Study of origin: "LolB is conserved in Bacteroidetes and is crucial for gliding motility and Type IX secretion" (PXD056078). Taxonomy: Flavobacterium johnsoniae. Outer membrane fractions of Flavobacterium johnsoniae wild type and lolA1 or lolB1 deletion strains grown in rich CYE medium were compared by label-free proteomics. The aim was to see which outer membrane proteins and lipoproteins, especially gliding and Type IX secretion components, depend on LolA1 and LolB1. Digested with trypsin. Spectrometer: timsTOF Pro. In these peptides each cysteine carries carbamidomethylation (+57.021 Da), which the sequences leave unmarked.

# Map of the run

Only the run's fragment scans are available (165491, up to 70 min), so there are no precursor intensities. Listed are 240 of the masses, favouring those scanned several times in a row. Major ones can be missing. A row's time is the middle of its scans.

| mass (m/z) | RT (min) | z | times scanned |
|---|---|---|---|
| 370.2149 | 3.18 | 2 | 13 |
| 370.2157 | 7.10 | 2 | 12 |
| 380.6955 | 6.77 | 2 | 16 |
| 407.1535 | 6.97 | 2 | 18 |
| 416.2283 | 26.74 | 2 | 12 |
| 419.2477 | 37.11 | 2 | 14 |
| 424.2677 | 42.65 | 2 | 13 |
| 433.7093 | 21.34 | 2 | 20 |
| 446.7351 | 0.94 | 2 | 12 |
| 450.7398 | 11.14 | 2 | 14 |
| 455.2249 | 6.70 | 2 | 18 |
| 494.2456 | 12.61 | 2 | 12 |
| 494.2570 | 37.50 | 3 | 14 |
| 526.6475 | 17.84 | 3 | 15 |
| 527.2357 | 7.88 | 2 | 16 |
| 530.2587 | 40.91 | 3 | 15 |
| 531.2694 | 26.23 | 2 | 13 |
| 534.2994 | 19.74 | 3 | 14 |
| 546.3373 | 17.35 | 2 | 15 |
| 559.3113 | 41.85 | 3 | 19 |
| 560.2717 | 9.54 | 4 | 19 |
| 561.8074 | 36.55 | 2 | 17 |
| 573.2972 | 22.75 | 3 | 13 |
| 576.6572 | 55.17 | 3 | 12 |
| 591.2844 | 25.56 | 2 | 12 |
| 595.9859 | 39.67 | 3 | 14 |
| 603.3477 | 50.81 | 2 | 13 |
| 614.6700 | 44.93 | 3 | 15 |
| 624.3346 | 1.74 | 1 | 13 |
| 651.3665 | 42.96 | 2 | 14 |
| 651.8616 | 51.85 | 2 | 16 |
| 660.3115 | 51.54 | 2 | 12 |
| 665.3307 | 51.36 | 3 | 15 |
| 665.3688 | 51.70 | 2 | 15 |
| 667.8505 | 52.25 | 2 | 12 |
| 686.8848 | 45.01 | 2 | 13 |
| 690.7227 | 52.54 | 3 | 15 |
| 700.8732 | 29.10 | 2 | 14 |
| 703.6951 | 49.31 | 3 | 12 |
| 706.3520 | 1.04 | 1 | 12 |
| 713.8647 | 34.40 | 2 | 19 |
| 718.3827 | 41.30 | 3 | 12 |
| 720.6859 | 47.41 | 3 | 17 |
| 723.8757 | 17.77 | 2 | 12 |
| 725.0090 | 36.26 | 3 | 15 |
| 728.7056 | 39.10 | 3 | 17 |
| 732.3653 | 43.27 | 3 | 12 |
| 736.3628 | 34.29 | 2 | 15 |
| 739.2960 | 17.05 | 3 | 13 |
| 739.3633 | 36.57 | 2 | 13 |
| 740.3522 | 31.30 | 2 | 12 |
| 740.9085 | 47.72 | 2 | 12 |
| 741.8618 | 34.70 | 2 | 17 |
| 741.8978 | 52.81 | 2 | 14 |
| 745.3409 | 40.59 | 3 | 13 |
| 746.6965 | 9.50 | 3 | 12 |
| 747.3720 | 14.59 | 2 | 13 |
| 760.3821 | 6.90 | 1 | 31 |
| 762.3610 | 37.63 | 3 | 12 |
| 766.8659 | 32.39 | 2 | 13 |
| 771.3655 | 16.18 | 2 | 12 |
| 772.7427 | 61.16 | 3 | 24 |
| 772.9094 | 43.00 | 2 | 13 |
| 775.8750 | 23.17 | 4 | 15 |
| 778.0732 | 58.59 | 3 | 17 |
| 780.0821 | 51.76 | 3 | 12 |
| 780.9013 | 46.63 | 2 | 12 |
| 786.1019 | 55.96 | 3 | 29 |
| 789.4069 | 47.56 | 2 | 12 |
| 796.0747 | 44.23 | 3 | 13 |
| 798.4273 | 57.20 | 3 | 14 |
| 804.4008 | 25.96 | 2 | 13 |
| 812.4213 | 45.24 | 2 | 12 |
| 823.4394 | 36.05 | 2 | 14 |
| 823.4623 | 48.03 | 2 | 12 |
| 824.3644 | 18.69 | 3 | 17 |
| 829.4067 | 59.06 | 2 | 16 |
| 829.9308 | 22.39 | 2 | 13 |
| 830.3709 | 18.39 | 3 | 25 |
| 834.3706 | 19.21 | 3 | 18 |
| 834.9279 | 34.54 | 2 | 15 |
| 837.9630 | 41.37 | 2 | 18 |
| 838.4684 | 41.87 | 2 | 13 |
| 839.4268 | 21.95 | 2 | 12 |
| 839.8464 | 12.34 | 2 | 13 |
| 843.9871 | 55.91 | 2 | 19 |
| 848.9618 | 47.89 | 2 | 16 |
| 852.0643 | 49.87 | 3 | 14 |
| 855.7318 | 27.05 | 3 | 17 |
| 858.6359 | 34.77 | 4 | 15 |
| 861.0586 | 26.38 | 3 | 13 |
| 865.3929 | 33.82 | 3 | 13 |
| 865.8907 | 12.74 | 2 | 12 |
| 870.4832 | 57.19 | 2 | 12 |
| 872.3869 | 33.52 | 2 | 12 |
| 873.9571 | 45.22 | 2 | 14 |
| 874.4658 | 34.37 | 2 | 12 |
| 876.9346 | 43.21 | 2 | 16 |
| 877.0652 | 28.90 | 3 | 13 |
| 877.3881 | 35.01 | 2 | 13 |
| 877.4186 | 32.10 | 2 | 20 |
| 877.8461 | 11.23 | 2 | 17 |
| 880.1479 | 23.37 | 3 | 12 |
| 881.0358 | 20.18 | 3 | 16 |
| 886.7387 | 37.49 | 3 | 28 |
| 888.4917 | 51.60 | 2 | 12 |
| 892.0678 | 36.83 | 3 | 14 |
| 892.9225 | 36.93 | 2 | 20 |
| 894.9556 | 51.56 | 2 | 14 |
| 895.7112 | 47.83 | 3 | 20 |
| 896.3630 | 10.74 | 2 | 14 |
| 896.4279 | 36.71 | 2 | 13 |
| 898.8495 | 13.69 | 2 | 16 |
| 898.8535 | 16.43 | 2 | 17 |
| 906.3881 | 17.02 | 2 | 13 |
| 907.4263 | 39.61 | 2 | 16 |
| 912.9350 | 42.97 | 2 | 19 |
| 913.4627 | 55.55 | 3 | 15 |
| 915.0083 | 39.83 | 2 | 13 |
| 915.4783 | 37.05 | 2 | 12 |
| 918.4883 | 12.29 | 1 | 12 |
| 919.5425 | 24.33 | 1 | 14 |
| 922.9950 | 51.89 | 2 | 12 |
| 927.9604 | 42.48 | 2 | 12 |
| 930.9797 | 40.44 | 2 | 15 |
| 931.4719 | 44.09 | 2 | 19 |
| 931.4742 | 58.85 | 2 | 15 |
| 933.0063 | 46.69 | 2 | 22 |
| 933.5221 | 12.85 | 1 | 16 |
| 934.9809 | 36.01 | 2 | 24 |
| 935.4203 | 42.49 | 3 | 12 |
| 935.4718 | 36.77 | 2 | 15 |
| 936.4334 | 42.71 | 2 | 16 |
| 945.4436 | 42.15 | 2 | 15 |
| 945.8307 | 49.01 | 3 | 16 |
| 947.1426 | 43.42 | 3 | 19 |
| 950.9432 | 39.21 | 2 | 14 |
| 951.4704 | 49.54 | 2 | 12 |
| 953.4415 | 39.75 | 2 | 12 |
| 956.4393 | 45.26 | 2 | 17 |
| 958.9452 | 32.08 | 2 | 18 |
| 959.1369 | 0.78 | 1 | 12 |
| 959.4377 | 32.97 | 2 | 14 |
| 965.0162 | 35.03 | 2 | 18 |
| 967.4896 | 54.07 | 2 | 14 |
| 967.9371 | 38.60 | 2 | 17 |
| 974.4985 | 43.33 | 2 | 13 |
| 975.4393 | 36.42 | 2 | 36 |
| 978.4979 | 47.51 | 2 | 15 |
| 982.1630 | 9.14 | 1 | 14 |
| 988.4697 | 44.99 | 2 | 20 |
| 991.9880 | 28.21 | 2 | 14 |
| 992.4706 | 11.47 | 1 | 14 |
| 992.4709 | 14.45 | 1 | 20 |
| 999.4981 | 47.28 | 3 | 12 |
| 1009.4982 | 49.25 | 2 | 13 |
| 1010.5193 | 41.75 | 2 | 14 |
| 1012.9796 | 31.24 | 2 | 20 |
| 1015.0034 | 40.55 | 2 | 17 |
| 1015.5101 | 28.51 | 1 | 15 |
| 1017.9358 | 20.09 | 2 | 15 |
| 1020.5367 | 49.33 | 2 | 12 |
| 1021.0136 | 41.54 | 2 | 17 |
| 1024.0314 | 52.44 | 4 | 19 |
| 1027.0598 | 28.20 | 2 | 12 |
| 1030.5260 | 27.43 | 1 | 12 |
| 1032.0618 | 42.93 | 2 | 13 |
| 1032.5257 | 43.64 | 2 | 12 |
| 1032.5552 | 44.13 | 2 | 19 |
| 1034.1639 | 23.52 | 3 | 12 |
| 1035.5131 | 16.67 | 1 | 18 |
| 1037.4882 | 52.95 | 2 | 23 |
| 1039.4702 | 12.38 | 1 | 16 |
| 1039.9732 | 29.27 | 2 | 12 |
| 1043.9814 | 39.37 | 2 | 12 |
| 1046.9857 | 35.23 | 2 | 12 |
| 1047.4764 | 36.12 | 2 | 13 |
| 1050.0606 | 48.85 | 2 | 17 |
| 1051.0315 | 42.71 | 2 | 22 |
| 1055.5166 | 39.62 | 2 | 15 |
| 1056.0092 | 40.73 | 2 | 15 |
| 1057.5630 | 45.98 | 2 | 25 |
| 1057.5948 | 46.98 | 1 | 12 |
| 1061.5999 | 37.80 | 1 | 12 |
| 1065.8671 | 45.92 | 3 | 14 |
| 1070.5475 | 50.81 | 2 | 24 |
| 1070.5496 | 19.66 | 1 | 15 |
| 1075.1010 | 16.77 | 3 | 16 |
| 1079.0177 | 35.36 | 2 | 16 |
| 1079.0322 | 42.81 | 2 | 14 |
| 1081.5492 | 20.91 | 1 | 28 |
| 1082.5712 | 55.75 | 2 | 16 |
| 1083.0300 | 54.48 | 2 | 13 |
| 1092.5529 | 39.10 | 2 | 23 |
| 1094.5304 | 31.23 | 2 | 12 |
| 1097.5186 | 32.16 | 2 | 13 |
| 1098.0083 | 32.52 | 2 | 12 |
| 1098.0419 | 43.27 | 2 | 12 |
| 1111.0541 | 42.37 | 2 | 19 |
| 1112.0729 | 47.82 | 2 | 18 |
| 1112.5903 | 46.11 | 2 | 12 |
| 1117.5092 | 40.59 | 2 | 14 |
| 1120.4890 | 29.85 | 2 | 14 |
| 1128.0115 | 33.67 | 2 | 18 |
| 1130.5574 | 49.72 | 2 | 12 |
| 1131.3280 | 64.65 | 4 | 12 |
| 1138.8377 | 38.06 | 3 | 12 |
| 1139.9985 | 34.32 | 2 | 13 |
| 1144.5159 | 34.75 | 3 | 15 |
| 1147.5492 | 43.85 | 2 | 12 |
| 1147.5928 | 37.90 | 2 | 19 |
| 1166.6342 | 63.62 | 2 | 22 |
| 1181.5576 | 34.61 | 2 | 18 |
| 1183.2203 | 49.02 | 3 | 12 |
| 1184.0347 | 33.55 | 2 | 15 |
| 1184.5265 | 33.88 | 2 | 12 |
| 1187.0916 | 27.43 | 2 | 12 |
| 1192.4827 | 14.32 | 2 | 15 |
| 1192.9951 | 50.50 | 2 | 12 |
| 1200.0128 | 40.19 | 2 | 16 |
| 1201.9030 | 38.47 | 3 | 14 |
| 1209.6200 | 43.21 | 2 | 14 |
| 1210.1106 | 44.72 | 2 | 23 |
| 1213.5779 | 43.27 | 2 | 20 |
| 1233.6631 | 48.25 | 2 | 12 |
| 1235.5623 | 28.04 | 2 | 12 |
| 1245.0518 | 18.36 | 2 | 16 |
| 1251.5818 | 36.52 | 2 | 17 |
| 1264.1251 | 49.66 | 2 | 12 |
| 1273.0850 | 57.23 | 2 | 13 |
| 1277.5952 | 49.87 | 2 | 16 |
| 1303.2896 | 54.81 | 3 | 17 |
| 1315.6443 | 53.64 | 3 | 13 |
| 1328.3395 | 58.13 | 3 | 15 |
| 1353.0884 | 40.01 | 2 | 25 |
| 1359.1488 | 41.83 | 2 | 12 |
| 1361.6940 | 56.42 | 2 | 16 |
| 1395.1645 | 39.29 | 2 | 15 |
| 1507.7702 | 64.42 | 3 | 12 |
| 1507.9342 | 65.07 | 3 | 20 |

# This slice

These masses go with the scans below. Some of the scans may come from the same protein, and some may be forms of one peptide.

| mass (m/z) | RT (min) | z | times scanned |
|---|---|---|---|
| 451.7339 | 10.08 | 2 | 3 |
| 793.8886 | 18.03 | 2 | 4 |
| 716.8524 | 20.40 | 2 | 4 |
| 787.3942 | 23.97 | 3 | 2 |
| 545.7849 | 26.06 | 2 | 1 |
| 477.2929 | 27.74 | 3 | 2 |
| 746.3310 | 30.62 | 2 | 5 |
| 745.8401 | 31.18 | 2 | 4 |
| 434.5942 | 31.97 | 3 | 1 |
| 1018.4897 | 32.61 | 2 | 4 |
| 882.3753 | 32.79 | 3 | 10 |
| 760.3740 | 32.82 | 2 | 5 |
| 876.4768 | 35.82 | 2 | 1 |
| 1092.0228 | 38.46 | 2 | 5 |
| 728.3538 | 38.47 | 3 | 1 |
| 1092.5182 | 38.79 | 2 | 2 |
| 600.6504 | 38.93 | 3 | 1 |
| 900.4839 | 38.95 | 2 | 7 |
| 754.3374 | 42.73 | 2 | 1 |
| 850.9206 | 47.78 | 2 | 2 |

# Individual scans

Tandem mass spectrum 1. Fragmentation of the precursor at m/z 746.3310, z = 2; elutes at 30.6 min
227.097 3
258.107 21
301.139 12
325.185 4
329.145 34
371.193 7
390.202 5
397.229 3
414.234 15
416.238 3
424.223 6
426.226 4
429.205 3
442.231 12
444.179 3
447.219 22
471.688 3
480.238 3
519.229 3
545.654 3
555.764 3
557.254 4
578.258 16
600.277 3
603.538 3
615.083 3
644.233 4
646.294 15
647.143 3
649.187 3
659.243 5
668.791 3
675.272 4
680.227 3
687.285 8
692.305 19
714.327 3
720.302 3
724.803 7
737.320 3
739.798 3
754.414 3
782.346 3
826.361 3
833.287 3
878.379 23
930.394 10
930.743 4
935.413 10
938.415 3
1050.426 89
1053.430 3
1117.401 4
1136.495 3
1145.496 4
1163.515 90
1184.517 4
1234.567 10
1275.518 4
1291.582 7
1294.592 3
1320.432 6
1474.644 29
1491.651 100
Call: AEGALN[+0.9840]GWNMGGDAK
Reliability: 99%
Ions assigned: {"1491.651": "parent", "1163.515": "y11", "1050.426": "y10", "329.145": "b4", "878.379": "y8", "447.219": "y5", "258.107": "b3", "692.305": "y7", "578.258": "y6", "414.234": "a5", "646.294": "y13^2", "442.231": "b5", "935.413": "y9", "1234.567": "y12", "1291.582": "y13", "371.193": "int EGAL", "424.223": "b5-H2O", "390.202": "y4", "675.272": "y7-NH3", "1145.496": "y11-H2O", "557.254": "b6", "737.320": "parent-H2O^2", "429.205": "y5-H2O", "782.346": "b8-H2O"}

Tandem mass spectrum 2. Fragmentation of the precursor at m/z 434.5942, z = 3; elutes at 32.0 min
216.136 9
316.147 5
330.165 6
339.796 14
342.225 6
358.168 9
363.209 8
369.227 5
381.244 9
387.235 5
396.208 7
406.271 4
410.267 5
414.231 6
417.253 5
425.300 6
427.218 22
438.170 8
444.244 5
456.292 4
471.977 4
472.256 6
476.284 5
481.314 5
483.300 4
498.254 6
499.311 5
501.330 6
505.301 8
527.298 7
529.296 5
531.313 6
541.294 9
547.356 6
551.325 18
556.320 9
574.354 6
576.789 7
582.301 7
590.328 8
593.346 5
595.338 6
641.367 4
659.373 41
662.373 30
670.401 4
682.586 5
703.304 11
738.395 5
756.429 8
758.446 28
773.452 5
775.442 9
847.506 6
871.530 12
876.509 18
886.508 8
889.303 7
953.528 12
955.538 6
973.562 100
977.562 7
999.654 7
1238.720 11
Call: ISKPTIDISSLK
Reliability: 99%
Ions assigned: {"973.562": "y9", "662.373": "y6", "427.218": "int PTID", "876.509": "y8", "551.325": "y10^2", "775.442": "y7", "955.538": "b9", "414.231": "int SKPT", "330.165": "int TID", "738.395": "b7-NH3", "316.147": "int DIS"}

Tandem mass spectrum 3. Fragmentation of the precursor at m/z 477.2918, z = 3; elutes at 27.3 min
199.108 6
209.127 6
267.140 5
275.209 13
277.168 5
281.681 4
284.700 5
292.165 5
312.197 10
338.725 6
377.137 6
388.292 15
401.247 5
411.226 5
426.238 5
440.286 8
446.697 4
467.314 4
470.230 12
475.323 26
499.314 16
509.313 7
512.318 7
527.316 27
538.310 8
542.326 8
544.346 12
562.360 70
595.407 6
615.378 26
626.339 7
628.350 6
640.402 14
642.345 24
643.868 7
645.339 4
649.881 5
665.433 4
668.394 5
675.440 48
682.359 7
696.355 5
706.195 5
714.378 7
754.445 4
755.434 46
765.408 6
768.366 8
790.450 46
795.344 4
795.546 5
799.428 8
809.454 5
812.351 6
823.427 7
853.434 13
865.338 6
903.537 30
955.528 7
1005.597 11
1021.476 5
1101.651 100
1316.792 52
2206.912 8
Relative to scan 2, this peptide measures about 128.09 Da heavier. The peaks in common include scan 2's b9. Shifted by that mass, divided by the ion's charge: scan 2's y7 to 903.537 (y8 here), y9 to 1101.651 (y10 here), y10^2 to 615.378 (y11^2 here).
Call: ISKPTIDISSLKK
Reliability: 99%
Ions assigned: {"1101.651": "y10", "562.360": "y5", "1316.792": "y12", "675.440": "y6", "755.434": "b7", "903.537": "y8", "527.316": "b5", "475.323": "y4", "615.378": "y11^2", "388.292": "y3", "640.402": "b6", "275.209": "y2", "544.346": "y5-H2O", "312.197": "b3-NH3", "440.286": "int KPTI", "542.326": "y10-H2O^2", "955.528": "b9", "509.313": "b5-H2O", "199.108": "int PT", "649.881": "y12-H2O^2", "281.681": "y5^2"}

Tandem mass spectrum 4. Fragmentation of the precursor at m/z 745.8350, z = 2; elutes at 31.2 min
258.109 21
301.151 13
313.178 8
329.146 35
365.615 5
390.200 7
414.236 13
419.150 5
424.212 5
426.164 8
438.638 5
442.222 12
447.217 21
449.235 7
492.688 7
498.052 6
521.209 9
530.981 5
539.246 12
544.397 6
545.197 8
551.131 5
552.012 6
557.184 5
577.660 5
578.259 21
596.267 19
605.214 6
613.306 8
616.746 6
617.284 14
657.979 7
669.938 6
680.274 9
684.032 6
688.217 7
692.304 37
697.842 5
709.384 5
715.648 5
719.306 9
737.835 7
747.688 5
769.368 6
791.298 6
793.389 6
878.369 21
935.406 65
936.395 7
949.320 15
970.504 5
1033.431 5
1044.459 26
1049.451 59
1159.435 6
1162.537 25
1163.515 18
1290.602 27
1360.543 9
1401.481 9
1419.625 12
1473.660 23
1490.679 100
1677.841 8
Against scan 1, the neutral mass is about 0.99 Da lighter. Recurring here: scan 1's b4, b5, y4, y5, y6, y7, y8 and y9. Shifted by that mass: scan 1's y10 to 1049.451, y11 to 1162.537, y13 to 1290.602.
Call: AEGALNGWNMGGDAK
Reliability: 99%
Ions assigned: {"1490.679": "parent", "935.406": "y9", "1049.451": "y10", "692.304": "y7", "329.146": "b4", "1290.602": "y13", "1044.459": "b10", "1162.537": "y11", "578.259": "y6", "447.217": "y5", "878.369": "y8", "258.109": "b3", "596.267": "b7-NH3", "617.284": "y12^2", "414.236": "a5", "301.151": "a4", "539.246": "b6-NH3", "1419.625": "y14", "442.222": "b5", "613.306": "b7", "390.200": "y4", "424.212": "b5-H2O"}

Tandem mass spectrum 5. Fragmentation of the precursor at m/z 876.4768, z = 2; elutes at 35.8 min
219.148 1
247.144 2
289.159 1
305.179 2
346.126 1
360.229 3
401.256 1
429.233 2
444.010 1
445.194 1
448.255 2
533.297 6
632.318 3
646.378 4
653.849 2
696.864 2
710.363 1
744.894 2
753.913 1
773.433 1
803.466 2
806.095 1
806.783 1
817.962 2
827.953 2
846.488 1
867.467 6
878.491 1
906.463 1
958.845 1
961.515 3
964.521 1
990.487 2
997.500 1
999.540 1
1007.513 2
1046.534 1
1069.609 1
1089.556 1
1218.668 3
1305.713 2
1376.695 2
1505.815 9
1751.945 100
Call: VFLSSKEDTVLLDSAK
Reliability: 99%
Ions assigned: {"1751.945": "parent", "1505.815": "y14", "533.297": "y5", "867.467": "parent-H2O^2", "646.378": "y6", "961.515": "y9", "1218.668": "y11", "360.229": "b3", "305.179": "y3", "1305.713": "y12", "696.864": "y13^2", "247.144": "b2", "990.487": "b9-NH3", "429.233": "int DTVL", "744.894": "y14-NH3^2", "1007.513": "b9", "773.433": "b7-H2O", "846.488": "y8", "346.126": "int EDT", "445.194": "int EDTV", "906.463": "b8", "219.148": "a2", "1089.556": "b10-NH3"}

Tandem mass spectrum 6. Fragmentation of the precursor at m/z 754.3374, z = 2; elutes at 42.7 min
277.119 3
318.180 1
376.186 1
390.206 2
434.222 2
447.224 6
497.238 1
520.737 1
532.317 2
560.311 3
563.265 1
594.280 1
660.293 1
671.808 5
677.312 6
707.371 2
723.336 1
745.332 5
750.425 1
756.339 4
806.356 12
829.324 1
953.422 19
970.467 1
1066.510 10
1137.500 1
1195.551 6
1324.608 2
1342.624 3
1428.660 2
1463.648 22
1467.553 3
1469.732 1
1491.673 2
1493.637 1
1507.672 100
Call: AEGALNGWNM[+15.9949]GGDAK isolated at M+1
Reliability: 35%
Lower-ranked matches: AEGALNGW[+15.9949]NMGGDAK isolated at M+1 (20%)
Ions assigned for the leading candidate: {"447.224": "y5", "745.332": "parent-NH3^2", "390.206": "y4"}

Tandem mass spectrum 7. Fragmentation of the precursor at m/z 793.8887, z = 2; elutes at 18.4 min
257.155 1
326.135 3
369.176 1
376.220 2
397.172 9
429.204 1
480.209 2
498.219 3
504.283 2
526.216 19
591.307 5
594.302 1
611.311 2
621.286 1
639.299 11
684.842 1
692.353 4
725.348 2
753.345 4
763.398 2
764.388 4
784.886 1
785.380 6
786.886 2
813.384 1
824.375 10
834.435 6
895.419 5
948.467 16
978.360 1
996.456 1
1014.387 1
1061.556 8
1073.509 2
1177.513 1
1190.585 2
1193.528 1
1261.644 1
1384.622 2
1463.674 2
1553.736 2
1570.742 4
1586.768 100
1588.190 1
Call: no peptide assigned

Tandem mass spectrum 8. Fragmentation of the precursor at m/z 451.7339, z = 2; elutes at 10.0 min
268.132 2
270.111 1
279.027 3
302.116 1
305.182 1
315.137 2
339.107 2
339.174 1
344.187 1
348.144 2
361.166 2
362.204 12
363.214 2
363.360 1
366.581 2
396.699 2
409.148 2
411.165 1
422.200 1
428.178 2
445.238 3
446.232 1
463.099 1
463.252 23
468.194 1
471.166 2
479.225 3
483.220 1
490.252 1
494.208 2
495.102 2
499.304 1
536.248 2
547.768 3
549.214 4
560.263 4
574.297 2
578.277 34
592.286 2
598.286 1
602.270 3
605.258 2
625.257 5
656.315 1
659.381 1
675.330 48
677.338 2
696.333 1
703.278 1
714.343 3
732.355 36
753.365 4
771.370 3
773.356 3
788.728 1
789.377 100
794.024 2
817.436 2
Call: LGGPDTGGTK
Reliability: 99%
Ions assigned: {"789.377": "y9", "675.330": "y7", "732.355": "y8", "578.277": "y6", "463.252": "y5", "362.204": "y4", "560.263": "y6-H2O", "445.238": "y5-H2O", "714.343": "y8-H2O", "771.370": "y9-H2O", "428.178": "int PDTGG", "305.182": "y3", "422.200": "b5-H2O", "598.286": "b7", "446.232": "y5-NH3", "270.111": "int GPD"}

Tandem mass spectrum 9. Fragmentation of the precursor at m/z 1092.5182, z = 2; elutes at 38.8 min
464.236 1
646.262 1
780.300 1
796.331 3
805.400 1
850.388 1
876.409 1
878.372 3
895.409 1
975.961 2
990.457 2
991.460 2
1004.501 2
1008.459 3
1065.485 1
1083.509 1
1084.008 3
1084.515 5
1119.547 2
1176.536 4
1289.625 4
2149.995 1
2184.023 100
Call: FSAFNNDVLGN[+0.9840]GAANNLSETK
Reliability: 90%
Ions assigned: {"2184.023": "parent", "1084.515": "parent-NH3^2 M+1", "1289.625": "y13", "1176.536": "y12", "878.372": "b8-NH3", "1084.008": "parent-NH3^2", "796.331": "b7", "1008.459": "b9", "1004.501": "y10", "991.460": "b9-NH3", "1119.547": "y11", "990.457": "b9-H2O", "895.409": "b8", "1065.485": "b10", "1083.509": "parent-H2O^2", "464.236": "y4", "805.400": "y7"}

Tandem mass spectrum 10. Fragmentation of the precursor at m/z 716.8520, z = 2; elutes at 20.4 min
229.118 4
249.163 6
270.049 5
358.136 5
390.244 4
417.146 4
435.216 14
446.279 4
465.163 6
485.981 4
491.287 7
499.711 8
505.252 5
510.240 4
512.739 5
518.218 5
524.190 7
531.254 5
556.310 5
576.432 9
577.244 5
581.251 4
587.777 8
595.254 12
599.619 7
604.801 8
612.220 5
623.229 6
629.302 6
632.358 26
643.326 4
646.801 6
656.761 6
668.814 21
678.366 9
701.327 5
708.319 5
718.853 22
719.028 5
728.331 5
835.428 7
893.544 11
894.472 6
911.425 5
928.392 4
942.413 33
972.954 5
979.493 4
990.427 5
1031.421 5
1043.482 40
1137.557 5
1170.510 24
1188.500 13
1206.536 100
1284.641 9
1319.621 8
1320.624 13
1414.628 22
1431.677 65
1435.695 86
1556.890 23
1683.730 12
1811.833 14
Call: IIYTTNEYSSNK
Reliability: 99%
Ions assigned: {"1206.536": "y10", "1043.482": "y9", "942.413": "y8", "435.216": "y4", "1188.500": "y10-H2O", "595.254": "y10-NH3^2", "1319.621": "y11", "491.287": "b4", "835.428": "b7", "581.251": "y5-NH3", "390.244": "b3"}

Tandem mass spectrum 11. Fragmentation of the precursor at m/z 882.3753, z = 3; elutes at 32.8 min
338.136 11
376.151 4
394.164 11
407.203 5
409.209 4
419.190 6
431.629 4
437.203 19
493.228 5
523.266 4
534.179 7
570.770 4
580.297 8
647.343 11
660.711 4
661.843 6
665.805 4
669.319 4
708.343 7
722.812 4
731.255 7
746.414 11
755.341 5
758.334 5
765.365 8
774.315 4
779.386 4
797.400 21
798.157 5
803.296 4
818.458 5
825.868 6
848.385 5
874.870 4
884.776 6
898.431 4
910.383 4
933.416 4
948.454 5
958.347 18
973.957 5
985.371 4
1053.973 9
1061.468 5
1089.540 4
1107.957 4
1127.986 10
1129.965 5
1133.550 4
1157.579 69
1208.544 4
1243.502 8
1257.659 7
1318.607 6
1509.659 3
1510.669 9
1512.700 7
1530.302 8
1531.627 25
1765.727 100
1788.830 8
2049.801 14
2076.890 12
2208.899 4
Call: no peptide assigned

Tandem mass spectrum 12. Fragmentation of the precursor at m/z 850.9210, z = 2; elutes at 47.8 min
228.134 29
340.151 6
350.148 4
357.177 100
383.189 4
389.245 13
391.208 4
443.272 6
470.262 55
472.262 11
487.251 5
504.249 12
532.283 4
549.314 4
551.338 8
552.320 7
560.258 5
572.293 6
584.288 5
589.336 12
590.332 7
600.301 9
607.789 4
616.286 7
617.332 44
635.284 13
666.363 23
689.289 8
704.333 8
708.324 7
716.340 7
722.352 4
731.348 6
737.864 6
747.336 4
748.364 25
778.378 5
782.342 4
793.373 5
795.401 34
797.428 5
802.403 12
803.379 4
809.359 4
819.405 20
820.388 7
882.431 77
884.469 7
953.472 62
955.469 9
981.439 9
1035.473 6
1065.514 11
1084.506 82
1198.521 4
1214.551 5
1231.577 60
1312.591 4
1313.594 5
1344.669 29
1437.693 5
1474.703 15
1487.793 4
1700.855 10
Call: NIEIFMASENYLTR
Reliability: 99%
Ions assigned: {"357.177": "b3", "1084.506": "y9", "882.431": "y7", "953.472": "y8", "1231.577": "y10", "470.262": "b4", "617.332": "b5", "795.401": "y6", "228.134": "b2", "1344.669": "y11", "748.364": "b6", "666.363": "y5", "819.405": "b7", "389.245": "y3", "589.336": "a5", "600.301": "b5-NH3", "616.286": "y10^2", "552.320": "y4", "340.151": "b3-NH3", "731.348": "b6-NH3", "1035.473": "b9", "1313.594": "b11 M+1", "1214.551": "y10-NH3", "778.378": "y6-NH3", "1312.591": "b11", "607.789": "y10-NH3^2"}

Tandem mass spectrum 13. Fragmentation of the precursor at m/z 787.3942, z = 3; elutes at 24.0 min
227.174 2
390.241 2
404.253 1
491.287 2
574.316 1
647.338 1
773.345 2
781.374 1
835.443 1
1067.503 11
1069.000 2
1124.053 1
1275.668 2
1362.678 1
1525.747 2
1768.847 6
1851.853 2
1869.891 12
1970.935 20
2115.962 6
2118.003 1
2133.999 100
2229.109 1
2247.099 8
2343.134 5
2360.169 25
Against scan 10, the neutral mass is about 927.47 Da heavier. Recurring here: that scan's b3 and b4. Moved by the same mass: that scan's y4 to 1362.678 (y13 here), y8 to 1869.891 (y17 here), y9 to 1970.935 (y18 here), y10 to 2133.999 (y19 here), y11 to 2247.099 (y20 here).
Call: IIYTTNEYSSNKEAVQDGVTK
Reliability: 99%
Ions assigned: {"2133.999": "y19", "2360.169": "parent", "1970.935": "y18", "1869.891": "y17", "1067.503": "y19^2", "2247.099": "y20", "2115.962": "y19-H2O", "1768.847": "y16", "1525.747": "y14", "227.174": "b2", "491.287": "b4", "390.241": "b3", "1275.668": "y12", "1851.853": "y17-H2O", "574.316": "b5-H2O", "647.338": "y6", "404.253": "y4", "1124.053": "y20^2", "1362.678": "y13", "2229.109": "y20-H2O"}

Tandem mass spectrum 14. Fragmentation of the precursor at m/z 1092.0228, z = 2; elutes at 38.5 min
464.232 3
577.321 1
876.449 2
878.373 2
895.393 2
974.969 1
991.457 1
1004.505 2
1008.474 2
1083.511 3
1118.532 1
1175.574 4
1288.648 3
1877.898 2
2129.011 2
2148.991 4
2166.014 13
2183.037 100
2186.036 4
Against scan 9, the neutral mass is about 0.99 Da lighter. Shared peaks include scan 9's b8, b9, y4 and y10. Shifted by that mass: that scan's y11 to 1118.532, y13 to 1288.648.
Call: FSAFNNDVLGNGAANNLSETK
Reliability: 90%
Ions assigned: {"2183.037": "parent", "1175.574": "y12", "1288.648": "y13", "464.232": "y4", "1083.511": "parent-NH3^2", "895.393": "b8", "1008.474": "b9", "1004.505": "y10", "878.373": "b8-NH3", "876.449": "y8", "1877.898": "y18", "974.969": "y19^2", "991.457": "b9-NH3", "1118.532": "y11", "577.321": "y5"}

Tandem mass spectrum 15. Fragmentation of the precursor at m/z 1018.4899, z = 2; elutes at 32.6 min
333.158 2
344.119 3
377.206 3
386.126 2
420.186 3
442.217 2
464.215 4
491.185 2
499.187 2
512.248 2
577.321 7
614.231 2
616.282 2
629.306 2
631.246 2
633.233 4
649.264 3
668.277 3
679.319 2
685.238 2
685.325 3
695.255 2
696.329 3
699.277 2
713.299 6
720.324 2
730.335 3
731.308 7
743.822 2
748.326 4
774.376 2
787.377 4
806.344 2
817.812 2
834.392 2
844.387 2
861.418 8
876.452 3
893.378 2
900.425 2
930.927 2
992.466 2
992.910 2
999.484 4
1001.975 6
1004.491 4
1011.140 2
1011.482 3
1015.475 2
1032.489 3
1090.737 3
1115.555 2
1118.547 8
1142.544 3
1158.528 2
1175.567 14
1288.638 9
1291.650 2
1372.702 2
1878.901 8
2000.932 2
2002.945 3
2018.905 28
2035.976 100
Relative to scan 14, the neutral mass is about 147.07 Da lighter. Shared peaks include that scan's y5, y8, y10, y11, y12 and y13. Moved by the same mass: scan 14's b8 to 748.326 (b7 here), b9 to 861.418 (b8 here).
Call: SAFNNDVLGNGAANNLSETK
Reliability: 90%
Ions assigned: {"2035.976": "parent", "1175.567": "y12", "1288.638": "y13", "1118.547": "y11", "861.418": "b8", "577.321": "y5", "731.308": "b7-NH3", "748.326": "b7", "1004.491": "y10", "377.206": "y3", "344.119": "int NND", "420.186": "b4", "649.264": "b6", "1142.544": "b12-H2O", "876.452": "y8", "1032.489": "b10", "1158.528": "y12-NH3", "631.246": "b6-H2O", "844.387": "b8-NH3", "333.158": "int AFN", "900.425": "b9-H2O", "930.927": "y18-NH3^2"}

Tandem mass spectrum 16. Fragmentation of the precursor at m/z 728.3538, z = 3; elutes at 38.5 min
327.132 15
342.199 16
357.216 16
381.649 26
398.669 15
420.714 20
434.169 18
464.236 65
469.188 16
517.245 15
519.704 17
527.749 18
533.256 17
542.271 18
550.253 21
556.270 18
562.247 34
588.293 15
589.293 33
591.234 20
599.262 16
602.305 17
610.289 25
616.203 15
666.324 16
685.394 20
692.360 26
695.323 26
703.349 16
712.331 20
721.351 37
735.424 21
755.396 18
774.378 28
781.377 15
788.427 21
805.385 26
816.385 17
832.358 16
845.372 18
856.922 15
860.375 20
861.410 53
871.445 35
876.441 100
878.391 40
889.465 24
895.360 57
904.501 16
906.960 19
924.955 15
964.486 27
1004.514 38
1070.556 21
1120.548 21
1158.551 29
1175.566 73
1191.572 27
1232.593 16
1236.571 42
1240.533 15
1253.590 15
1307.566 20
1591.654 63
Same neutral mass as scan 14, in a different charge state and at about the same time. Shared peaks include that scan's y4, y8, y10 and y12.
Call: FSAFNNDVLGNGAANNLSETK
Reliability: 90%
Ions assigned: {"876.441": "y8", "1175.566": "y12", "464.236": "y4", "1236.571": "b12", "1004.514": "y10", "1158.551": "y12-NH3", "856.922": "y17-H2O^2", "588.293": "y12^2"}

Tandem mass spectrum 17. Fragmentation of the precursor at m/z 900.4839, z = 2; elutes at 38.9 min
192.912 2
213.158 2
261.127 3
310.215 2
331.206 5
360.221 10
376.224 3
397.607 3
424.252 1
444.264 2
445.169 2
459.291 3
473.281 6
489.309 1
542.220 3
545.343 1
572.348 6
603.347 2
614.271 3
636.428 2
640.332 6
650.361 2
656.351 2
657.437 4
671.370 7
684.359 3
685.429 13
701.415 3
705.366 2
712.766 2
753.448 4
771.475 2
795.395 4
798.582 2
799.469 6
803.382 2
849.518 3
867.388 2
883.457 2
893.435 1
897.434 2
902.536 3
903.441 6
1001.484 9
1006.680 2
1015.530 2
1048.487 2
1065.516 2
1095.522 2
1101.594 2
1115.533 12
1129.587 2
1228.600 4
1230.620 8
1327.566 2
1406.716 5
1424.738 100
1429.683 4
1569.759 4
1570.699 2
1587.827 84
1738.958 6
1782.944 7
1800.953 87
Call: VIYPVLNTDNPDVGVGK
Reliability: 99%
Ions assigned: {"1424.738": "y14", "1587.827": "y15", "685.429": "b6", "1115.533": "y11", "360.221": "y4", "1001.484": "y10", "671.370": "y7", "572.348": "b5", "640.332": "int PVLNTD", "473.281": "b4", "799.469": "b7", "1406.716": "y14-H2O", "1228.600": "y12", "459.291": "y5", "376.224": "b3", "1101.594": "a10", "771.475": "a7", "445.169": "int NTDN", "213.158": "b2", "1015.530": "b9", "1129.587": "b10", "424.252": "int PVLN"}

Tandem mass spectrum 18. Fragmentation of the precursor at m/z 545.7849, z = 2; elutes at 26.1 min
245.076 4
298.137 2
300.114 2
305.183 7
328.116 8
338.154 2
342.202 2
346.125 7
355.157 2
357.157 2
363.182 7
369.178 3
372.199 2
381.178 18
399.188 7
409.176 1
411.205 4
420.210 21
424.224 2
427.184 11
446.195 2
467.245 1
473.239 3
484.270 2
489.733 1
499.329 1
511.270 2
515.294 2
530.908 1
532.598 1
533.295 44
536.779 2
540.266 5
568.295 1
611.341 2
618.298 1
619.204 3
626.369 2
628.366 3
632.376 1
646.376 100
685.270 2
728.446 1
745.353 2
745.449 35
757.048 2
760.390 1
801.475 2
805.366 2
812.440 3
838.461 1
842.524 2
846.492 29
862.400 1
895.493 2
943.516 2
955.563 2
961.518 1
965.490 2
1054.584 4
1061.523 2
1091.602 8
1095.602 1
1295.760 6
Compared with scan 5, the neutral mass is about 661.38 Da lighter. Shared peaks include scan 5's y3, y5, y6, y8 and y9. Shifted by that mass: that scan's b8 to 245.076 (b2 here), b9 to 346.125 (b3 here).
Call: EDTVLLDSAK
Reliability: 99%
Ions assigned: {"646.376": "y6", "533.295": "y5", "745.449": "y7", "846.492": "y8", "420.210": "y4", "427.184": "b4-H2O", "328.116": "b3-H2O", "305.183": "y3", "346.125": "b3", "540.266": "b5-H2O", "245.076": "b2", "628.366": "y6-H2O", "342.202": "int LLD", "943.516": "y9-H2O", "536.779": "parent-H2O^2", "961.518": "y9"}

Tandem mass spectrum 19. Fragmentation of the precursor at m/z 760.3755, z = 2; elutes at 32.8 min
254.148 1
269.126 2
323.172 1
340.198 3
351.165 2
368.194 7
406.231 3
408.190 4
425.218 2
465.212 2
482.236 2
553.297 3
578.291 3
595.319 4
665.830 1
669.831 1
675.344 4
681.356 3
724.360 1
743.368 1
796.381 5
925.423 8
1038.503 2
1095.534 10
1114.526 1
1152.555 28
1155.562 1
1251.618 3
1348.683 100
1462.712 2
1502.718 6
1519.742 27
Call: GNPVGGLEDQFGTTK
Reliability: 99%
Ions assigned: {"1348.683": "y13", "1152.555": "y11", "1519.742": "parent", "1095.534": "y10", "925.423": "y8", "368.194": "b4", "796.381": "y7", "408.190": "b5-NH3", "595.319": "b7", "681.356": "y6", "1251.618": "y12", "578.291": "b7-NH3", "553.297": "y5", "340.198": "a4", "406.231": "y4", "1038.503": "y9", "465.212": "b6-NH3", "269.126": "b3", "1462.712": "y14", "482.236": "b6", "425.218": "b5", "351.165": "b4-NH3", "724.360": "b8", "665.830": "y13-H2O^2", "1114.526": "b11", "254.148": "int PVG"}

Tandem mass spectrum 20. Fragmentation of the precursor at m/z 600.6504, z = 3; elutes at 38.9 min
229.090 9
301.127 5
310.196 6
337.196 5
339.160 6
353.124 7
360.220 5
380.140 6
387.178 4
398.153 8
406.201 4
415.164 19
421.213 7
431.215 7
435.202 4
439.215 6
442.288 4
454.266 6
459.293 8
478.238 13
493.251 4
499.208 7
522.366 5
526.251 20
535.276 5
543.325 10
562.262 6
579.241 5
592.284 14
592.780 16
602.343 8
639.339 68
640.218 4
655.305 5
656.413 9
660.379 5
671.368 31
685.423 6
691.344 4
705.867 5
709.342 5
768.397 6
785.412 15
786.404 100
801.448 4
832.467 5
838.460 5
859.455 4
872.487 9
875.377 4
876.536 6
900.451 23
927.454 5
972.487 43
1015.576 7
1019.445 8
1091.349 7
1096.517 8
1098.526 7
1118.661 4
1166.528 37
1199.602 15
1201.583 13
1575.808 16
The same neutral mass as scan 17, in a different charge state and at about the same time. Recurring here: scan 17's b6, y4, y5 and y7.
Call: VIYPVLNTDNPDVGVGK
Reliability: 90%
Ions assigned: {"671.368": "y7", "900.451": "y9", "785.412": "y8", "459.293": "y5", "1098.526": "y11-NH3", "685.423": "b6", "768.397": "y8-NH3", "360.220": "y4"}

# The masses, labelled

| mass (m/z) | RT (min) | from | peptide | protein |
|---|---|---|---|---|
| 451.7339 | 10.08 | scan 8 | LGGPDTGGTK | RagB/SusD domain protein (A5FI96) |
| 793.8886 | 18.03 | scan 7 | not assigned | - |
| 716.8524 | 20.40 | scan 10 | IIYTTNEYSSNK | RagB/SusD domain protein (A5FI96) |
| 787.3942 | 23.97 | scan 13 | IIYTTNEYSSNKEAVQDGVTK | RagB/SusD domain protein (A5FI96) |
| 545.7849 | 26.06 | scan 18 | EDTVLLDSAK | Uncharacterized protein (A0A1M5W4S8) |
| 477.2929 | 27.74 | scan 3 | ISKPTIDISSLKK | Uncharacterized protein (A0A1M5W4S8) |
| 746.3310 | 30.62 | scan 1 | AEGALN[+0.9840]GWNMGGDAK | RagB/SusD domain protein (A5FI96) |
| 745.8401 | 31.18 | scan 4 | AEGALNGWNMGGDAK | RagB/SusD domain protein (A5FI96) |
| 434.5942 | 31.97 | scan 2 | ISKPTIDISSLK | Uncharacterized protein (A0A1M5W4S8) |
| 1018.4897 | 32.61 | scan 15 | SAFNNDVLGNGAANNLSETK | RagB/SusD domain protein (A5FI96) |
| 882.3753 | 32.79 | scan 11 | not assigned | - |
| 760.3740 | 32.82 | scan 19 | GNPVGGLEDQFGTTK | RagB/SusD domain protein (A5FI96) |
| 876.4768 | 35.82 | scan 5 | VFLSSKEDTVLLDSAK | Uncharacterized protein (A0A1M5W4S8) |
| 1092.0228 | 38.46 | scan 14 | FSAFNNDVLGNGAANNLSETK | RagB/SusD domain protein (A5FI96) |
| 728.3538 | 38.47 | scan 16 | FSAFNNDVLGNGAANNLSETK | RagB/SusD domain protein (A5FI96) |
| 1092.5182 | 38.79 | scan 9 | FSAFNNDVLGN[+0.9840]GAANNLSETK | RagB/SusD domain protein (A5FI96) |
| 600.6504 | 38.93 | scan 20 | VIYPVLNTDNPDVGVGK | RagB/SusD domain protein (A5FI96) |
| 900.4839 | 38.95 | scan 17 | VIYPVLNTDNPDVGVGK | RagB/SusD domain protein (A5FI96) |
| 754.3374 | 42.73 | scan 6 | AEGALNGWNM[+15.9949]GGDAK isolated at M+1 (only a guess) | RagB/SusD domain protein (A5FI96), if the peptide is right |
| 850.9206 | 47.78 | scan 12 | NIEIFMASENYLTR | RagB/SusD domain protein (A5FI96) |

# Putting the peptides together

- Scans 1, 4, 8, 9, 10, 12, 13, 14, 15, 16, 17, 19 and 20: 9 peptides of RagB/SusD domain protein (Fjoh_2044, A5FI96). These scans cover residues 316-380, 474-490 and 496-526 of its 532 residues. Scan 6 may belong here too.
- Scans 2, 3, 5 and 18: 4 peptides of Uncharacterized protein (SAMN05444388_12331, A0A1M5W4S8). These scans cover residues 18-33 and 73-85 of its 92 residues.